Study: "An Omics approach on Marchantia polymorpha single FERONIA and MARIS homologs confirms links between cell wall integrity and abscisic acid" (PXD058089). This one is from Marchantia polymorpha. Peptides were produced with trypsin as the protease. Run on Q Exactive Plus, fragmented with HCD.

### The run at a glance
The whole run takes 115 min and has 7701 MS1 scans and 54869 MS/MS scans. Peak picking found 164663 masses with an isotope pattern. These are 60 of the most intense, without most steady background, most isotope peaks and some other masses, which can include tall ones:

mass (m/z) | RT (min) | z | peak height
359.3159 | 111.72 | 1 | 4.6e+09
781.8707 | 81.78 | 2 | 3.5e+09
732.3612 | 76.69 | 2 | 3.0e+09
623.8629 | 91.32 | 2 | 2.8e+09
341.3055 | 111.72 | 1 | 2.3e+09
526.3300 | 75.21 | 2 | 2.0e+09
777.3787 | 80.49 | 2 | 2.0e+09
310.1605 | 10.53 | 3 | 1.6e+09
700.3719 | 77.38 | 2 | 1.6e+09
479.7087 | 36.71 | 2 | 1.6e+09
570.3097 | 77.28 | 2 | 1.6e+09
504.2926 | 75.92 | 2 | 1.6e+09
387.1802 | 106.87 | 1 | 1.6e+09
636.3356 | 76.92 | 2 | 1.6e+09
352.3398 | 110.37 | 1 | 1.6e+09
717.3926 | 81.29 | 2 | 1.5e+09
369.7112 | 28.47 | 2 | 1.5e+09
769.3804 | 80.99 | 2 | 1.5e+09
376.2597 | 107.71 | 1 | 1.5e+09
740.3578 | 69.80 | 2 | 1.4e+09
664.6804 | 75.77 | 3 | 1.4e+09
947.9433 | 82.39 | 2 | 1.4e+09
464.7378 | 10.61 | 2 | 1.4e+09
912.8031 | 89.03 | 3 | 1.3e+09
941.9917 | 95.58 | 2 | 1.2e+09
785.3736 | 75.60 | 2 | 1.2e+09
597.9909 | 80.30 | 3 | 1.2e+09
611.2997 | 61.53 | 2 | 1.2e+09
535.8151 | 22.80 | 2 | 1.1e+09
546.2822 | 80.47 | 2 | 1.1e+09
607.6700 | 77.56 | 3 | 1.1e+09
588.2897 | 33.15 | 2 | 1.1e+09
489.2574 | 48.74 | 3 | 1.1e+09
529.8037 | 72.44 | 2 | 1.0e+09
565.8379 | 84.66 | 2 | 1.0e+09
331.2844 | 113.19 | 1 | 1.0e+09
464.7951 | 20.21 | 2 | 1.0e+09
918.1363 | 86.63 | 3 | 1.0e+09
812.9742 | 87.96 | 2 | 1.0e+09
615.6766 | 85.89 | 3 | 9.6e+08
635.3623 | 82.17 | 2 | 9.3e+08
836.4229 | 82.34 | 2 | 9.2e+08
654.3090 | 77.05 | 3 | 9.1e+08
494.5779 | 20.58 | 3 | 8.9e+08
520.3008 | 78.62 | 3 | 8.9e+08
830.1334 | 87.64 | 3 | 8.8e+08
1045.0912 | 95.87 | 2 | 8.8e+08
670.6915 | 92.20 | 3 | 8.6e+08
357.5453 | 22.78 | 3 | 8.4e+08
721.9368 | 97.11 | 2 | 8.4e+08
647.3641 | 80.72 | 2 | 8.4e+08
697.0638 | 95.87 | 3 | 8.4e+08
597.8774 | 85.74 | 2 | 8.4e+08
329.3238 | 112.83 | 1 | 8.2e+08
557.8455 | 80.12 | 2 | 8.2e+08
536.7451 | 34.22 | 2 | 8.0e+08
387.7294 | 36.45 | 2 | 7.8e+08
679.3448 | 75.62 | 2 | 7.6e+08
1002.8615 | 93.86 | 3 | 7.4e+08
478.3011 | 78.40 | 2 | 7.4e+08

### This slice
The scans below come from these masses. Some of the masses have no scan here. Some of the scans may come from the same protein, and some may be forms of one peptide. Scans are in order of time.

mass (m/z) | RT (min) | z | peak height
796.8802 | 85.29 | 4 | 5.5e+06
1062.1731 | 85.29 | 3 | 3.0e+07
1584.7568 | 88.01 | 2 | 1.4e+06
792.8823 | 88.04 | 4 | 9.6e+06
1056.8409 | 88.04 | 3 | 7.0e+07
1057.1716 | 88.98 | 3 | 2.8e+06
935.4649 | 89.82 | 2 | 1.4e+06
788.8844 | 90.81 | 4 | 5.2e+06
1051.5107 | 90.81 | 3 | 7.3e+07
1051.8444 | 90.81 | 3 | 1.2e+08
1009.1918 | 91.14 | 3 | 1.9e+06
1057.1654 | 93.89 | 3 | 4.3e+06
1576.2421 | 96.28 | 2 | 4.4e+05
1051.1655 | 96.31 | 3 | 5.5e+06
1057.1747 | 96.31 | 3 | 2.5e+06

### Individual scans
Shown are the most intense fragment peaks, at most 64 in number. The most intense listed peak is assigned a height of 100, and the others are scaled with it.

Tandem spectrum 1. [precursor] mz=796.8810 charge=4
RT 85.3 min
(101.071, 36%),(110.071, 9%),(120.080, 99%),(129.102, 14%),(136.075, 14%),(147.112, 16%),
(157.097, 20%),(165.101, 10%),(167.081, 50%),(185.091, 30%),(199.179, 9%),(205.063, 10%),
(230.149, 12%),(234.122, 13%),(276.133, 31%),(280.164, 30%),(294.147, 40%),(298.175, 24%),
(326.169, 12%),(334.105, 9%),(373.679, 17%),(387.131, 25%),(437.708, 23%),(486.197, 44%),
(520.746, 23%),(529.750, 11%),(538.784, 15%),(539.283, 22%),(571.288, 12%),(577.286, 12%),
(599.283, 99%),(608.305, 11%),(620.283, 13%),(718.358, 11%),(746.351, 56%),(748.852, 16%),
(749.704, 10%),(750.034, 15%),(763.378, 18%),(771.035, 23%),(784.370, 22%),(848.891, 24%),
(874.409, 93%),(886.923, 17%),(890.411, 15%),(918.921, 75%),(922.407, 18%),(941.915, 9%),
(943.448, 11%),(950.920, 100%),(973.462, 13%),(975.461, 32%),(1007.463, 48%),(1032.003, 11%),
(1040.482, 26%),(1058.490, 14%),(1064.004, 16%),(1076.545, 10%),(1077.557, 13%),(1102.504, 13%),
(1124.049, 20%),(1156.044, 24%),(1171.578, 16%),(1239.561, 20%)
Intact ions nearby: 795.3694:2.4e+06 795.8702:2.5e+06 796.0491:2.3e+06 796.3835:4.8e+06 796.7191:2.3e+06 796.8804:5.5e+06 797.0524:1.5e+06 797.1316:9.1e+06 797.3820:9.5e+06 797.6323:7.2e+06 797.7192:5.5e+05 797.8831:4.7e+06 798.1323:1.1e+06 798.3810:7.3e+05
Putative IDs:
1. C(+57.02)PEVLFQPSLIGM(+15.99)EASGIHETTYNSIM(+15.99)K [good]
2. PC(+57.02)EVLFQPSLIGM(+15.99)EASGIHETTYNSIM(+15.99)K [speculative]
Source protein: Actin (AXG93_763s1220, A0A176WPP5)
Fragment annotation for the leading candidate:
Imm-Q: 101.071
Imm-H: 110.071
Imm-F: 120.080
y1-H2O: 129.102
Imm-Y: 136.075
y1: 147.112
int. PS-CO: 157.097
int. PS-H2O: 167.081
int. PS: 185.091
int. GM(+15.99): 205.063
y2-CH4SO: 230.149
int. FQ: 276.133
int. PSL-H2O: 280.164
y2: 294.147
int. PSL: 298.175
int. PEV: 326.169
int. GM(+15.99)E: 334.105
b3: 387.131
b4: 486.197
a5: 571.288
b5: 599.283
y5: 608.305
y10++: 620.283
a6: 718.358
b6: 746.351
y13++: 748.852
y21+++: 771.035
y14++: 784.370
y15++: 848.891
b7: 874.409
y16-CH4SO++: 890.411
y17-CH4SO++: 918.921
y16++: 922.407
y17-H2O++: 941.915
y17++: 950.920
y8: 973.462
y18-CH4SO++: 975.461
y18++: 1007.463
y19-CH4SO++: 1032.003
b9-H2O: 1040.482
b9: 1058.490
y19++: 1064.004
y9: 1102.504
y21-CH4SO++: 1124.049
y21++: 1156.044
b10: 1171.578
y10: 1239.561

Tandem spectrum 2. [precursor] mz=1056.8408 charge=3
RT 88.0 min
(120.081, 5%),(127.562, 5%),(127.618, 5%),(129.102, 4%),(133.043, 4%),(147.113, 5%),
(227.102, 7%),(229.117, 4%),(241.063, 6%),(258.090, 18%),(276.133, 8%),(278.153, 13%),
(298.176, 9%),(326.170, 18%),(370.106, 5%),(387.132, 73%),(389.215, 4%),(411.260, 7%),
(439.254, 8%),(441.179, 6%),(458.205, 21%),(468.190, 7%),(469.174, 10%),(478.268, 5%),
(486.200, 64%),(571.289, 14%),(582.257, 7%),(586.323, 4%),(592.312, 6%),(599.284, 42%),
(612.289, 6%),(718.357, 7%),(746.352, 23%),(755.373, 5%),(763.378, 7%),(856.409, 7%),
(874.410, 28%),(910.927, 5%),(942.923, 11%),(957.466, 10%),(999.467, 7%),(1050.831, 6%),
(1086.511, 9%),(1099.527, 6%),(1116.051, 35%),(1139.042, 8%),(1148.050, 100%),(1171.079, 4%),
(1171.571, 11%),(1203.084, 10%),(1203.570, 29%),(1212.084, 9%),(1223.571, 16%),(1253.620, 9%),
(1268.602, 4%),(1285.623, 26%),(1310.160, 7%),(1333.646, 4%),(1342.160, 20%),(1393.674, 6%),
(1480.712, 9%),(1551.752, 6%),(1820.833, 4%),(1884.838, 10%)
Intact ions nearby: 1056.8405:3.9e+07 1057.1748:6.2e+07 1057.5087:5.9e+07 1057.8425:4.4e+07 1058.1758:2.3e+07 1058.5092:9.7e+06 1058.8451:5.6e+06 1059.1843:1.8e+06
Compared with scan 1, the neutral mass is about 15.99 Da lighter. The peaks in common include scan 1's b3, b4, b5, b6, b7, b10 and y1. Shifted by that mass: that scan's y2 to 278.153, y5 to 592.312, y8 to 957.466, y9 to 1086.511, y10 to 1223.571.
Putative IDs:
1. C(+57.02)PEVLFQPSLIGM(+15.99)EASGIHETTYNSIMK [firm]
Source protein: Actin (AXG93_763s1220, A0A176WPP5)
Fragment annotation:
Imm-F: 120.081
y1-H2O: 129.102
a1: 133.043
y1: 147.113
int. PE: 227.102
int. EV: 229.117
b2: 258.090
int. FQ: 276.133
y2: 278.153
int. PSL: 298.176
int. PEV: 326.170
b3: 387.132
int. LFQ: 389.215
int. PSLI: 411.260
int. PEVL: 439.254
a4: 458.205
b4-H2O: 468.190
y4: 478.268
b4: 486.200
a5: 571.289
int. PEVLF: 586.323
y5: 592.312
b5: 599.284
y10++: 612.289
a6: 718.357
b6: 746.352
y6: 755.373
b7: 874.410
y17-CH4SO++: 910.927
y17++: 942.923
y8: 957.466
y18++: 999.467
prec-H2O+++: 1050.831
y9: 1086.511
y20++: 1099.527
y21-CH4SO++: 1116.051
y21-H2O++: 1139.042
y21++: 1148.050
b10: 1171.571
y22-H2O++: 1203.084
y22-NH3++: 1203.570
y22++: 1212.084
y10: 1223.571
y23-CH4SO++: 1253.620
y23++: 1285.623
y24-CH4SO++: 1310.160
y24-NH3++: 1333.646
y24++: 1342.160
y12: 1393.674
y13: 1480.712
y14: 1551.752
y17-CH4SO: 1820.833
y17: 1884.838

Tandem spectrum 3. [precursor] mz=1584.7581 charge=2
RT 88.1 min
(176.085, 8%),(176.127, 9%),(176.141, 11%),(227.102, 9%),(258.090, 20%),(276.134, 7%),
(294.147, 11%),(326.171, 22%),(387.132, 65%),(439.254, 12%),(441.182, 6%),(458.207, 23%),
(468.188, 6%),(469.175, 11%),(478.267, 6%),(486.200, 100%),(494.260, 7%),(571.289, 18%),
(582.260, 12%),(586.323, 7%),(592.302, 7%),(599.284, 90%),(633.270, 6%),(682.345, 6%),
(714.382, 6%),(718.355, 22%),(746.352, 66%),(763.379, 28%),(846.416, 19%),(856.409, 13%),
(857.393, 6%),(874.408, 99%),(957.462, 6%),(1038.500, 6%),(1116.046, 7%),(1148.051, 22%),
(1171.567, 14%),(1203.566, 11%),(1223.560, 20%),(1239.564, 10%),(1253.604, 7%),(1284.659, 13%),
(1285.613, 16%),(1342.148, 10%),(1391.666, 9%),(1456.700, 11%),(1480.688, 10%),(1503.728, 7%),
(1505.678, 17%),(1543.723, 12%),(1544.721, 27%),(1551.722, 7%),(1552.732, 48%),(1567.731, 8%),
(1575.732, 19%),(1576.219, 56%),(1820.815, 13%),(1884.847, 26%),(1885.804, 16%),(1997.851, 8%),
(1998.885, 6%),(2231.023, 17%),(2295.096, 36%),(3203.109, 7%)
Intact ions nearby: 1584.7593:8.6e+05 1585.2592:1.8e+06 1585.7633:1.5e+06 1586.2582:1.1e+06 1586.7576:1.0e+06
Same neutral mass as scan 2, in a different charge state and at about the same time. Recurring here: scan 2's y8, y10, y13, y14, y17, y21++, y23++ and y24++.
Putative IDs:
1. C(+57.02)PEVLFQPSLIGM(+15.99)EASGIHETTYNSIMK [good]
Source protein: Actin (AXG93_763s1220, A0A176WPP5)
Fragment annotation:
int. PE: 227.102
b2: 258.090
int. FQ: 276.134
int. PEV: 326.171
b3: 387.132
int. PEVL: 439.254
a4: 458.207
b4-H2O: 468.188
y4: 478.267
b4: 486.200
a5: 571.289
int. PEVLF: 586.323
y5: 592.302
b5: 599.284
int. PEVLFQ: 714.382
a6: 718.355
b6: 746.352
a7: 846.416
y7: 856.409
b7-NH3: 857.393
b7: 874.408
y8: 957.462
y21-CH4SO++: 1116.046
y21++: 1148.051
b10: 1171.567
y22-NH3++: 1203.566
y10: 1223.560
y23-CH4SO++: 1253.604
b11: 1284.659
y23++: 1285.613
y24++: 1342.148
y25++: 1391.666
y13: 1480.688
y14: 1551.722
prec-H2O++: 1575.732
prec-NH3++: 1576.219
y17: 1884.847
y21: 2295.096

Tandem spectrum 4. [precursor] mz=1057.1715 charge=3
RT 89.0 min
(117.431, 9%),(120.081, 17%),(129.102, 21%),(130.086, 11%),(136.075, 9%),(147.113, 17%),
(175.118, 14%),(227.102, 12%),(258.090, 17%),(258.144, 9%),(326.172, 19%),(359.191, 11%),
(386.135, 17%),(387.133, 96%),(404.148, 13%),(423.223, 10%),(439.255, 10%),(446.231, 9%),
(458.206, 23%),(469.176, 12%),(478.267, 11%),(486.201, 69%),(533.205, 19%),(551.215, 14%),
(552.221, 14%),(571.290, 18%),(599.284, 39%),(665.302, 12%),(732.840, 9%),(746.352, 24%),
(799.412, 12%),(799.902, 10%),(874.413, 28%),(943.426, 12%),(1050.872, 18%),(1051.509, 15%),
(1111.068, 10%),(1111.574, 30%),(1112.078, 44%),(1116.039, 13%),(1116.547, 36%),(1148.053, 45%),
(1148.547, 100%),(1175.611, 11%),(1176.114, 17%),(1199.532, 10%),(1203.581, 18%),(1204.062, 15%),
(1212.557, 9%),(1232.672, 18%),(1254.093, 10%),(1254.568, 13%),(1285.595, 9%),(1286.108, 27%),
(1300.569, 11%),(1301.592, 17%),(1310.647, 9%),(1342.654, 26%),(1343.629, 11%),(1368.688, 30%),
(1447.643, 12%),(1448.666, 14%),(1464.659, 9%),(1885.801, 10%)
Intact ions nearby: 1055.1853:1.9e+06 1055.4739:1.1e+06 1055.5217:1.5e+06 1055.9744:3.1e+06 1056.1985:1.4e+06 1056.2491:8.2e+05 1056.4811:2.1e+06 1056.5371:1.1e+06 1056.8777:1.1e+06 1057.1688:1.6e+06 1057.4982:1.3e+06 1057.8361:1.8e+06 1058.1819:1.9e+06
Relative to scan 3, this peptide measures about 0.99 Da heavier. Recurring here: that scan's b2, b3, b4, b5, b6, b7 and y4. Shifted by that mass, divided by the ion's charge: that scan's y21++ to 1148.547, y23++ to 1286.108, y24++ to 1342.654.
Putative IDs:
1. C(+57.02)PEVLFQPSLIGM(+15.99)EASGIHETTYN(+0.98)SIMK [fair]
Source protein: Actin (AXG93_763s1220, A0A176WPP5), if the peptide is right
Fragment annotation:
Imm-F: 120.081
y1-H2O: 129.102
y1-NH3: 130.086
Imm-Y: 136.075
y1: 147.113
int. PE: 227.102
b2: 258.090
int. SGI: 258.144
int. PEV: 326.172
b3: 387.133
int. PEVL: 439.255
a4: 458.206
y4: 478.267
b4: 486.201
a5: 571.290
b5: 599.284
y13-NH3++: 732.840
b6: 746.352
b7: 874.413
y17++: 943.426
y21-CH4SO++: 1116.547
b21-H2O++: 1148.053
y21++: 1148.547
y22-NH3++: 1204.062
y23++: 1286.108
y24-CH4SO++: 1310.647
y24++: 1342.654
y13-NH3: 1464.659

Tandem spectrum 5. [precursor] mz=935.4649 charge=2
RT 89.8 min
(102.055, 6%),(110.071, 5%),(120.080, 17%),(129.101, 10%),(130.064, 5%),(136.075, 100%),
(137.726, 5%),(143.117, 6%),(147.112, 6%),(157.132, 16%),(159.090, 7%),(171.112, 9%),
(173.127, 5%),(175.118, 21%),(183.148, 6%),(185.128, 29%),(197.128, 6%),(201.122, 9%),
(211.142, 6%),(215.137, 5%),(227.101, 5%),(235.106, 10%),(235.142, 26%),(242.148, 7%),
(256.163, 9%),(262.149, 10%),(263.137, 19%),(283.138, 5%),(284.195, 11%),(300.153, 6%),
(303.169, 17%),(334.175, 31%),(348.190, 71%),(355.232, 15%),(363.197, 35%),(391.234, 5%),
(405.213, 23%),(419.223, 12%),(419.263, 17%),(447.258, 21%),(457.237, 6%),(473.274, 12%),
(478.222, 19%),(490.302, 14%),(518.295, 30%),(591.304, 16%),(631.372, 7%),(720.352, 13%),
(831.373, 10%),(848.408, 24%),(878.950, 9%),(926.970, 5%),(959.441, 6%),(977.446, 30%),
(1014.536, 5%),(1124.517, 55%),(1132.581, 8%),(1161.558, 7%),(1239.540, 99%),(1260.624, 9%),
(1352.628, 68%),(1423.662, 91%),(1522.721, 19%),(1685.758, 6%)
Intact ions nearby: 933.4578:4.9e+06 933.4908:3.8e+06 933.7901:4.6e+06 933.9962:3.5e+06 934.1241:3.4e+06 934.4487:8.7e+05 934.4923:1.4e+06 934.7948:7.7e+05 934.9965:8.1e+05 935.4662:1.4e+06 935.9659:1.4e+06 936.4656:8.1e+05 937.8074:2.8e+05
Putative IDs:
1. LAYVALDFEQELDTSR [firm]
Source protein: Actin (AXG93_763s1220, A0A176WPP5)
Fragment annotation:
Imm-E: 102.055
Imm-F: 120.080
Imm-Y: 136.075
int. VA-CO: 143.117
a2: 157.132
int. VA: 171.112
y1: 175.118
b2: 185.128
int. AY: 235.106
int. YV-CO: 235.142
y2: 262.149
int. YV: 263.137
int. VAL: 284.195
int. ALD: 300.153
int. AYV: 334.175
b3: 348.190
y3: 363.197
int. AYVA: 405.213
a4: 419.263
b4: 447.258
y4: 478.222
a5: 490.302
b5: 518.295
y5: 591.304
b6: 631.372
y6: 720.352
y7-NH3: 831.373
y7: 848.408
y8-H2O: 959.441
y8: 977.446
y9: 1124.517
y10: 1239.540
y11: 1352.628
y12: 1423.662
y13: 1522.721

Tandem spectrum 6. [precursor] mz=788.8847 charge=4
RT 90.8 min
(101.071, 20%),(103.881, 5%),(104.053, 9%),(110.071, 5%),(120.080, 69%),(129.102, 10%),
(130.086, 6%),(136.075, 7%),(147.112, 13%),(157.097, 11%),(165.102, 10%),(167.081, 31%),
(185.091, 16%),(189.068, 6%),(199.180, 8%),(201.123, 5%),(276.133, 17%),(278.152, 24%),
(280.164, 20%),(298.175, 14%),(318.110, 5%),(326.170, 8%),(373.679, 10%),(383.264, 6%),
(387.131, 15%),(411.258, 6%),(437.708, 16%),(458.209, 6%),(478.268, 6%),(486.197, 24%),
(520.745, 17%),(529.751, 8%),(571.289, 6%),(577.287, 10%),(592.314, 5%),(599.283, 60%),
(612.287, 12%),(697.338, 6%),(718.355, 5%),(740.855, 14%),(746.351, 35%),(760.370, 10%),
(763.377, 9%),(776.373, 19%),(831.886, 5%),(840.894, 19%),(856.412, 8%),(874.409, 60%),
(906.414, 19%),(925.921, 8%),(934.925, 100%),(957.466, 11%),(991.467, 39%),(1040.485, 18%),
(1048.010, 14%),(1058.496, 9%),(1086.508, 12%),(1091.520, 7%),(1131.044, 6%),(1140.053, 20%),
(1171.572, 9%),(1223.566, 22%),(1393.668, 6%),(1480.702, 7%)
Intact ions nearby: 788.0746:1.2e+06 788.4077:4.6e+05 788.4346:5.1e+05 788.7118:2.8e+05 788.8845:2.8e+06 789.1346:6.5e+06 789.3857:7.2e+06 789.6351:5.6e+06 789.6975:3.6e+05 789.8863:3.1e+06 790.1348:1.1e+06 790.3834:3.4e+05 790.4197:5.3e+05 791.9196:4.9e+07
Relative to scan 2, this peptide measures about 15.99 Da lighter. Shared peaks include scan 2's y4, y5, y8, y9, y10, y10++, y12 and y13. Moved by the same mass, divided by the ion's charge: that scan's y17++ to 934.925, y18++ to 991.467, y20++ to 1091.520, y21++ to 1140.053.
Putative IDs:
1. C(+57.02)PEVLFQPSLIGMEASGIHETTYNSIMK [good]
2. PC(+57.02)EVLFQPSLIGMEASGIHETTYNSIMK [speculative]
Source protein: Actin (AXG93_763s1220, A0A176WPP5)
Fragment annotation for the leading candidate:
Imm-Q: 101.071
Imm-M: 104.053
Imm-H: 110.071
Imm-F: 120.080
y1-H2O: 129.102
y1-NH3: 130.086
Imm-Y: 136.075
y1: 147.112
int. PS-CO: 157.097
int. PS-H2O: 167.081
int. PS: 185.091
int. GM: 189.068
int. SL: 201.123
int. FQ: 276.133
y2: 278.152
int. PSL-H2O: 280.164
int. PSL: 298.175
int. GME: 318.110
int. PEV: 326.170
b3: 387.131
int. PSLI: 411.258
y4: 478.268
b4: 486.197
a5: 571.289
y5: 592.314
b5: 599.283
y10++: 612.287
y12++: 697.338
a6: 718.355
y13++: 740.855
b6: 746.351
y21+++: 760.370
y14++: 776.373
y15-H2O++: 831.886
y15++: 840.894
y7: 856.412
b7: 874.409
y16++: 906.414
y17-H2O++: 925.921
y17++: 934.925
y8: 957.466
y18++: 991.467
b9-H2O: 1040.485
y19++: 1048.010
b9: 1058.496
y9: 1086.508
y20++: 1091.520
y21-H2O++: 1131.044
y21++: 1140.053
b10: 1171.572
y10: 1223.566
y12: 1393.668
y13: 1480.702

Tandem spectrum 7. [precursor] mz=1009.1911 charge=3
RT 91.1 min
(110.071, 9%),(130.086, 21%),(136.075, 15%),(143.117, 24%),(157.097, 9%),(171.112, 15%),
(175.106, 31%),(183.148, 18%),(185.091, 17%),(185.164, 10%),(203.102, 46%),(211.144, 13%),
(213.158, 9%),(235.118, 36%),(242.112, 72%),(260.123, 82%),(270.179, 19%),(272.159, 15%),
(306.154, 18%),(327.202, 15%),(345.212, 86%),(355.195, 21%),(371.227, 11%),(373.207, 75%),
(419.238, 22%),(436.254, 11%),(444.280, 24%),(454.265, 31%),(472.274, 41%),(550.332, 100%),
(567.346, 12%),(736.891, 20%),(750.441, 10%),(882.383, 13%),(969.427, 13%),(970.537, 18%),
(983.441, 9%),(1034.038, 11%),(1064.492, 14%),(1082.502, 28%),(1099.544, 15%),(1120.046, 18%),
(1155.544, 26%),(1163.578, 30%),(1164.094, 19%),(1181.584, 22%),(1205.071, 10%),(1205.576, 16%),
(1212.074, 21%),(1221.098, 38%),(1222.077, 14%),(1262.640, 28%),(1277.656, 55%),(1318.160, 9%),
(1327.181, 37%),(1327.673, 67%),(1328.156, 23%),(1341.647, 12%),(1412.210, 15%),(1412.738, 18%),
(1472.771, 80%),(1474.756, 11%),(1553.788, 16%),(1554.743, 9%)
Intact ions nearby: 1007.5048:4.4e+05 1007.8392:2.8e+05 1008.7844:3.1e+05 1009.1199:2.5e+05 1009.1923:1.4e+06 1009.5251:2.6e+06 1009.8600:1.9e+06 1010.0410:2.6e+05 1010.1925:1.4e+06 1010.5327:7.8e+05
Putative IDs:
1. TTGIVLDSGDGVTHTVPIYEGYSLPHAIL [good]
Source protein: Actin (AXG93_763s1220, A0A176WPP5)
Fragment annotation:
Imm-H: 110.071
Imm-Y: 136.075
int. GI-CO: 143.117
int. GV: 157.097
int. GI: 171.112
a2: 175.106
int. PI-CO: 183.148
b2-H2O: 185.091
int. IV-CO: 185.164
b2: 203.102
int. PI: 211.144
int. IV: 213.158
int. PH: 235.118
b3-H2O: 242.112
b3: 260.123
int. GIV: 270.179
int. TGI: 272.159
int. PHA: 306.154
a4: 345.212
b4-H2O: 355.195
int. TGIV: 371.227
b4: 373.207
int. LPHA: 419.238
a5: 444.280
b5-H2O: 454.265
b5: 472.274
y5: 550.332
b6-H2O: 567.346
y13++: 736.891
y7: 750.441
y9: 970.537
y19++: 1034.038
y22++: 1163.578
y23-H2O++: 1212.074
y23++: 1221.098
y11: 1262.640
y24++: 1277.656
y25-H2O++: 1318.160
y25++: 1327.181
y25++ iso1: 1327.673
y27++: 1412.210
y13: 1472.771
b16: 1553.788

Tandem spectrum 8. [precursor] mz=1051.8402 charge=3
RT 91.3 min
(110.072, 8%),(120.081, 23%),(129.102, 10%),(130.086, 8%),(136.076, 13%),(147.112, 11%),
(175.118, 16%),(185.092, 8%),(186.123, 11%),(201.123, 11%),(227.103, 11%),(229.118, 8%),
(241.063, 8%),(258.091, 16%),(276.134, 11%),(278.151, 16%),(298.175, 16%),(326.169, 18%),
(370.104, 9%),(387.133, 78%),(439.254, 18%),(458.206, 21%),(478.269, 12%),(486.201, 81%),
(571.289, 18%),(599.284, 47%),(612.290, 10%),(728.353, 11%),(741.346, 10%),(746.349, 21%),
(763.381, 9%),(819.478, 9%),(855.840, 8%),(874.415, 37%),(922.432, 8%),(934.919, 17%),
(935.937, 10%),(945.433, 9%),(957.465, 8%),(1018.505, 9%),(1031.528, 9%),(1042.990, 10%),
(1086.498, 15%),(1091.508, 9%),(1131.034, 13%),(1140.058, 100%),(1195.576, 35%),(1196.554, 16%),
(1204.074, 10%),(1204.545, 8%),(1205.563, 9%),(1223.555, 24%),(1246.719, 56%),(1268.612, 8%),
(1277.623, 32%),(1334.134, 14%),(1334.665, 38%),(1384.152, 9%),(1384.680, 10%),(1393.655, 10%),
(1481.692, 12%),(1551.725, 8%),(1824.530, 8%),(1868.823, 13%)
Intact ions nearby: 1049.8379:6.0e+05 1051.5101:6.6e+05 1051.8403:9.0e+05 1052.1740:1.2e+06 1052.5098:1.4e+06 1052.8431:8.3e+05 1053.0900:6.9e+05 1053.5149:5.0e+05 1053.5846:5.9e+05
Putative IDs:
1. C(+57.02)PEVLFQPSLIGMEASGIHETTYNSIMK via the M+1 peak [good]
2. C(+57.02)PEVLFQPSLIGM(+15.99)EAAGIHETTYNSIMK via the M+1 peak [speculative]
Source protein: Actin (AXG93_763s1220, A0A176WPP5)
Fragment annotation for the leading candidate:
Imm-H: 110.072
Imm-F: 120.081
y1-H2O: 129.102
y1-NH3: 130.086
Imm-Y: 136.076
y1: 147.112
int. PS: 185.092
int. SL: 201.123
int. PE: 227.103
int. EV: 229.118
b2: 258.091
int. FQ: 276.134
y2: 278.151
int. PSL: 298.175
int. PEV: 326.169
b3: 387.133
int. PEVL: 439.254
a4: 458.206
y4: 478.269
b4: 486.201
a5: 571.289
b5: 599.284
y10++: 612.290
b6-H2O: 728.353
b6: 746.349
b7: 874.415
y17++: 934.919
y8: 957.465
y9: 1086.498
y21-H2O++: 1131.034
y21++: 1140.058
y22-NH3++: 1195.576
y22++: 1204.074
y10-H2O: 1205.563
y10: 1223.555
y23-H2O++: 1268.612
y23++: 1277.623
y12: 1393.655
y14: 1551.725
y17: 1868.823

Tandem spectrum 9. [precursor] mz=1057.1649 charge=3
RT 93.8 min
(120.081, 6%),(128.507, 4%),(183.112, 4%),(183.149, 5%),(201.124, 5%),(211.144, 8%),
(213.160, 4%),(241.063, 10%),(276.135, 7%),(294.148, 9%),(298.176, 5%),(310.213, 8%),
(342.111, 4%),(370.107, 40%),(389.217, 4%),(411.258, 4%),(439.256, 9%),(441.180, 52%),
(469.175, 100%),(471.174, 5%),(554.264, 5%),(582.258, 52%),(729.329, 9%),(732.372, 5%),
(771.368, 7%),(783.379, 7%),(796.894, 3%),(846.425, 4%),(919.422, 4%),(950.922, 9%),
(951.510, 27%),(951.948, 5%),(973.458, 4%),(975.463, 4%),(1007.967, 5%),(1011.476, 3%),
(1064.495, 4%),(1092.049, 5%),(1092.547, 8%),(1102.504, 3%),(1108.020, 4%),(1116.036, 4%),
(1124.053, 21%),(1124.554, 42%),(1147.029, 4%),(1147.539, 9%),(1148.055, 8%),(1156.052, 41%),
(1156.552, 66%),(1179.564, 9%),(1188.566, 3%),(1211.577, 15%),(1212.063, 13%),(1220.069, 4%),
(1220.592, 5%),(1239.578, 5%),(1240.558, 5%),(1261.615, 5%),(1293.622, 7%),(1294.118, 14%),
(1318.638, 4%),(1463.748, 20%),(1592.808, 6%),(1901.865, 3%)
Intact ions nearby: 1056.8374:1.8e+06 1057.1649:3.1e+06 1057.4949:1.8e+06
Putative IDs:
1. C(+57.02)PEVLFQPSLIGMEASGIHETTYNSIM(+15.99)K via the M+1 peak [tentative]
2. C(+57.02)PEVLFQ(+0.98)PSLIGMEASGIHETTYNSIM(+15.99)K [speculative]
Source protein: Actin (AXG93_763s1220, A0A176WPP5), if the peptide is right
Fragment annotation for the leading candidate:
Imm-F: 120.081
y2-H2O: 276.135
y2: 294.148
y6: 771.368
y8: 973.458
y9: 1102.504
y21++: 1148.055
y22++: 1212.063
y10: 1239.578

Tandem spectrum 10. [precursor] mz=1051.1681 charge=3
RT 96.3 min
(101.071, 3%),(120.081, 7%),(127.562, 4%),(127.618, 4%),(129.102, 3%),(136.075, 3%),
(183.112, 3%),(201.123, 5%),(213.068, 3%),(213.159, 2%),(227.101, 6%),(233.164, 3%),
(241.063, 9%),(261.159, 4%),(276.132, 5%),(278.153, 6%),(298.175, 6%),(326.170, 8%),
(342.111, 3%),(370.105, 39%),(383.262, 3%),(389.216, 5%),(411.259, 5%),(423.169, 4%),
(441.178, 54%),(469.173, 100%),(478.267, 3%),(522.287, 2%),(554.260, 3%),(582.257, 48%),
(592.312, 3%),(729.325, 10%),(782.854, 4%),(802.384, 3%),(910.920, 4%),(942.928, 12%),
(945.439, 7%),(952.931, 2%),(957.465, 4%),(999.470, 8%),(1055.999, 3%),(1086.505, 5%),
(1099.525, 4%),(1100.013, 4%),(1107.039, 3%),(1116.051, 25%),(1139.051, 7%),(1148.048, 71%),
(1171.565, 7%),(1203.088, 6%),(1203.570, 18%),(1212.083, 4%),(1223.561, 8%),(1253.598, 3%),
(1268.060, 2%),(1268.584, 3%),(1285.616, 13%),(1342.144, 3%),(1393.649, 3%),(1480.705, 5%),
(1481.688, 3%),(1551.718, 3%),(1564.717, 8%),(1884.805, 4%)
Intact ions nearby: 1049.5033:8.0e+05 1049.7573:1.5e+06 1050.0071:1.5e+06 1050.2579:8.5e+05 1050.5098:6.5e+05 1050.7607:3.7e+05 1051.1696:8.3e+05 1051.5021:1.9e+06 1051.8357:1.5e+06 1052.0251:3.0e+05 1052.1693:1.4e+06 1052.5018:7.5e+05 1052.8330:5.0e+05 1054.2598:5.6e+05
Compared with scan 2, this peptide measures about 17.02 Da lighter. The peaks in common include that scan's y14, y17++, y18++, y20++, y21++, y22++, y23++ and y24++. Shifted by that mass: that scan's b3 to 370.105, b4 to 469.173, b5 to 582.257, b6 to 729.325.
Putative IDs:
1. C(+39.99)PEVLFQPSLIGM(+15.99)EASGIHETTYNSIMK [fair]
Source protein: Actin (AXG93_763s1220, A0A176WPP5), if the peptide is right
Fragment annotation:
Imm-Q: 101.071
Imm-F: 120.081
y1-H2O: 129.102
Imm-Y: 136.075
int. SL-H2O: 183.112
int. SL: 201.123
a2: 213.068
int. VL: 213.159
int. PE: 227.101
int. LF-CO: 233.164
b2: 241.063
int. LF: 261.159
int. FQ: 276.132
y2: 278.153
int. PSL: 298.175
int. PEV: 326.170
a3: 342.111
b3: 370.105
int. LFQ: 389.216
int. PSLI: 411.259
a4: 441.178
b4: 469.173
y4: 478.267
a5: 554.260
b5: 582.257
y5: 592.312
b6: 729.325
y17-CH4SO++: 910.920
y17++: 942.928
y8: 957.465
y18++: 999.470
y19++: 1055.999
y9: 1086.505
y20++: 1099.525
y21-CH4SO++: 1116.051
y21-H2O++: 1139.051
y21++: 1148.048
y22-H2O++: 1203.088
y22-NH3++: 1203.570
y22++: 1212.083
y10: 1223.561
y23++: 1285.616
y24++: 1342.144
y13: 1480.705
y14: 1551.718

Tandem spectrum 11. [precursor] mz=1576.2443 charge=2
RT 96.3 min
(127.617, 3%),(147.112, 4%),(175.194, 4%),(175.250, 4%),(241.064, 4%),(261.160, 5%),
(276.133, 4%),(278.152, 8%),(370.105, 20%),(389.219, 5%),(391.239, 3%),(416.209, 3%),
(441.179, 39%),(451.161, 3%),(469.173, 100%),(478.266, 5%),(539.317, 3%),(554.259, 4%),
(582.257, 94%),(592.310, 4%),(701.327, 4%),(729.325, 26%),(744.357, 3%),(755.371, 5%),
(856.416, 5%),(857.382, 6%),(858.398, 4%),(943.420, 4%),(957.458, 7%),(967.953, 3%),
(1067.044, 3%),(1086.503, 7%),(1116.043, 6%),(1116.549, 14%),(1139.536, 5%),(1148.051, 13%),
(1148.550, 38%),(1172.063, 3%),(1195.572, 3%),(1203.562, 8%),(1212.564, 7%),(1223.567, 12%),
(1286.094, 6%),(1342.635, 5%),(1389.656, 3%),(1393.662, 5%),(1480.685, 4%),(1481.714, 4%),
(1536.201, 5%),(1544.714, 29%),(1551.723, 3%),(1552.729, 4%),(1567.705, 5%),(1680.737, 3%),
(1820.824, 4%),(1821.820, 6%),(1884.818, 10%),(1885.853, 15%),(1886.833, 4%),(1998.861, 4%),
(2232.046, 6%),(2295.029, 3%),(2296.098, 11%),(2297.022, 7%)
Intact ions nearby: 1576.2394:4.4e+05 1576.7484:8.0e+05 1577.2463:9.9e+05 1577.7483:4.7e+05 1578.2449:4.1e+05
Relative to scan 2, this peptide measures about 17.03 Da lighter. Shared peaks include that scan's y8, y9, y10, y12, y13, y14, y17 and y21++. Moved by the same mass: that scan's b2 to 241.064, b3 to 370.105, b4 to 469.173, b5 to 582.257, b6 to 729.325.
Putative IDs:
1. C(+39.99)PEVLFQPSLIGM(+15.99)EASGIHETTYNSIMK [fair]
Source protein: Actin (AXG93_763s1220, A0A176WPP5), if the peptide is right
Fragment annotation:
y1: 147.112
b2: 241.064
int. LF: 261.160
int. FQ: 276.133
y2: 278.152
b3: 370.105
int. LFQ: 389.219
y3: 391.239
a4: 441.179
b4-H2O: 451.161
b4: 469.173
y4: 478.266
a5: 554.259
b5: 582.257
y5: 592.310
a6: 701.327
b6: 729.325
y6: 755.371
y7: 856.416
b7: 857.382
y8: 957.458
y9: 1086.503
y21-CH4SO++: 1116.043
y21-CH4SO++ iso1: 1116.549
b21-H2O++: 1139.536
y21++: 1148.051
y22-NH3++: 1203.562
y10: 1223.567
y12: 1393.662
y13: 1480.685
y14: 1551.723
y14 iso1: 1552.729
prec-NH3++: 1567.705
y17: 1884.818
b21-CH4SO: 2232.046

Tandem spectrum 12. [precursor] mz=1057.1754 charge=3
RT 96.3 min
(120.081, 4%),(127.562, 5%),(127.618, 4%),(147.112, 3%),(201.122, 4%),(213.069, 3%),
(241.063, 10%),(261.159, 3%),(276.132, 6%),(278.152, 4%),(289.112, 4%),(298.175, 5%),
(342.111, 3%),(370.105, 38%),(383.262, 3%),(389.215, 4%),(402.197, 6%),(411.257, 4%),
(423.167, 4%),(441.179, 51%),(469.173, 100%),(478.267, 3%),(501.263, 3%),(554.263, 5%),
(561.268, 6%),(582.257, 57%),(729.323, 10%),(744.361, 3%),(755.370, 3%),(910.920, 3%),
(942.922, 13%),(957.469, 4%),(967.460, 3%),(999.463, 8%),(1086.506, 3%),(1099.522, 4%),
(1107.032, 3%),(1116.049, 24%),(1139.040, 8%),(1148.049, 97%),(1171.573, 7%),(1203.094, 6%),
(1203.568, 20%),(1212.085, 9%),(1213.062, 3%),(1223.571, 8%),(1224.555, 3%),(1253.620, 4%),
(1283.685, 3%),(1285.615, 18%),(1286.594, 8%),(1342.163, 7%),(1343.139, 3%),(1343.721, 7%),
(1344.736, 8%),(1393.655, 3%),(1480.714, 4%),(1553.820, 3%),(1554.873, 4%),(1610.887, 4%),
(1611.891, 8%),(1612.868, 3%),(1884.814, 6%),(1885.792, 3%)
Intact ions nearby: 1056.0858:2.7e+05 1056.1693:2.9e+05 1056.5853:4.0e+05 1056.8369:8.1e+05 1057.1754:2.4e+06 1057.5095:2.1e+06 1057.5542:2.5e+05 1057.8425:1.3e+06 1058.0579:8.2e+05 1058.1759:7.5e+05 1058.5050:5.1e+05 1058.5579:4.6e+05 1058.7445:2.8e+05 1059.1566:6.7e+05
Putative IDs:
1. C(+57.02)PEVLFQPSLIGM(+15.99)EASGIHETTYNSIMK via the M+1 peak [firm]
Source protein: Actin (AXG93_763s1220, A0A176WPP5)
Fragment annotation:
Imm-F: 120.081
y1: 147.112
y2: 278.152
int. PSL: 298.175
int. LFQ: 389.215
int. PSLI: 411.257
y4: 478.267
y6: 755.370
y17-CH4SO++: 910.920
y17++: 942.922
y8: 957.469
y18-CH4SO++: 967.460
y18++: 999.463
y9: 1086.506
y20++: 1099.522
y21-CH4SO++: 1116.049
y21-H2O++: 1139.040
y21++: 1148.049
b10: 1171.573
y22-NH3++: 1203.568
y22++: 1212.085
y10: 1223.571
y23-CH4SO++: 1253.620
y23++: 1285.615
y24++: 1342.163
y12: 1393.655
y13: 1480.714
y17: 1884.814

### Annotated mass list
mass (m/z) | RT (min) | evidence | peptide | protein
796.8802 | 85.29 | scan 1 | C(+57.02)PEVLFQPSLIGM(+15.99)EASGIHETTYNSIM(+15.99)K | Actin (A0A176WPP5)
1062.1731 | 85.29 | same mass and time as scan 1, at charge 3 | C(+57.02)PEVLFQPSLIGM(+15.99)EASGIHETTYNSIM(+15.99)K | Actin (A0A176WPP5)
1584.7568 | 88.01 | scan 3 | C(+57.02)PEVLFQPSLIGM(+15.99)EASGIHETTYNSIMK | Actin (A0A176WPP5)
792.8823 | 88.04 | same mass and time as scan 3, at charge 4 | C(+57.02)PEVLFQPSLIGM(+15.99)EASGIHETTYNSIMK | Actin (A0A176WPP5)
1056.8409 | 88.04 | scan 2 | C(+57.02)PEVLFQPSLIGM(+15.99)EASGIHETTYNSIMK | Actin (A0A176WPP5)
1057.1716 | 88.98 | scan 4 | C(+57.02)PEVLFQPSLIGM(+15.99)EASGIHETTYN(+0.98)SIMK (uncertain) | Actin (A0A176WPP5), if the peptide is right
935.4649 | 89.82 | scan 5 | LAYVALDFEQELDTSR | Actin (A0A176WPP5)
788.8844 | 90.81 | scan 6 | C(+57.02)PEVLFQPSLIGMEASGIHETTYNSIMK | Actin (A0A176WPP5)
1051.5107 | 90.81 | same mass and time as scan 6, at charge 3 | C(+57.02)PEVLFQPSLIGMEASGIHETTYNSIMK | Actin (A0A176WPP5)
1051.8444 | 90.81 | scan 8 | C(+57.02)PEVLFQPSLIGMEASGIHETTYNSIMK via the M+1 peak | Actin (A0A176WPP5)
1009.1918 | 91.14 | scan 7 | TTGIVLDSGDGVTHTVPIYEGYSLPHAIL | Actin (A0A176WPP5)
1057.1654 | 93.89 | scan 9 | C(+57.02)PEVLFQPSLIGMEASGIHETTYNSIM(+15.99)K via the M+1 peak (uncertain) | Actin (A0A176WPP5), if the peptide is right
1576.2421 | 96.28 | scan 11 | C(+39.99)PEVLFQPSLIGM(+15.99)EASGIHETTYNSIMK (uncertain) | Actin (A0A176WPP5), if the peptide is right
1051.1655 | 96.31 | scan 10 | C(+39.99)PEVLFQPSLIGM(+15.99)EASGIHETTYNSIMK (uncertain) | Actin (A0A176WPP5), if the peptide is right
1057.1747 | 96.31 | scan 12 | C(+57.02)PEVLFQPSLIGM(+15.99)EASGIHETTYNSIMK via the M+1 peak | Actin (A0A176WPP5)

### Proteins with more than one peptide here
- Scans 1, 2, 3, 5, 6, 7, 8 and 12: 3 peptides of Actin (AXG93_763s1220, A0A176WPP5). These scans cover residues 228-256, 296-311 and 337-364 of its 455 residues. Scans 4, 9, 10 and 11 may belong here too.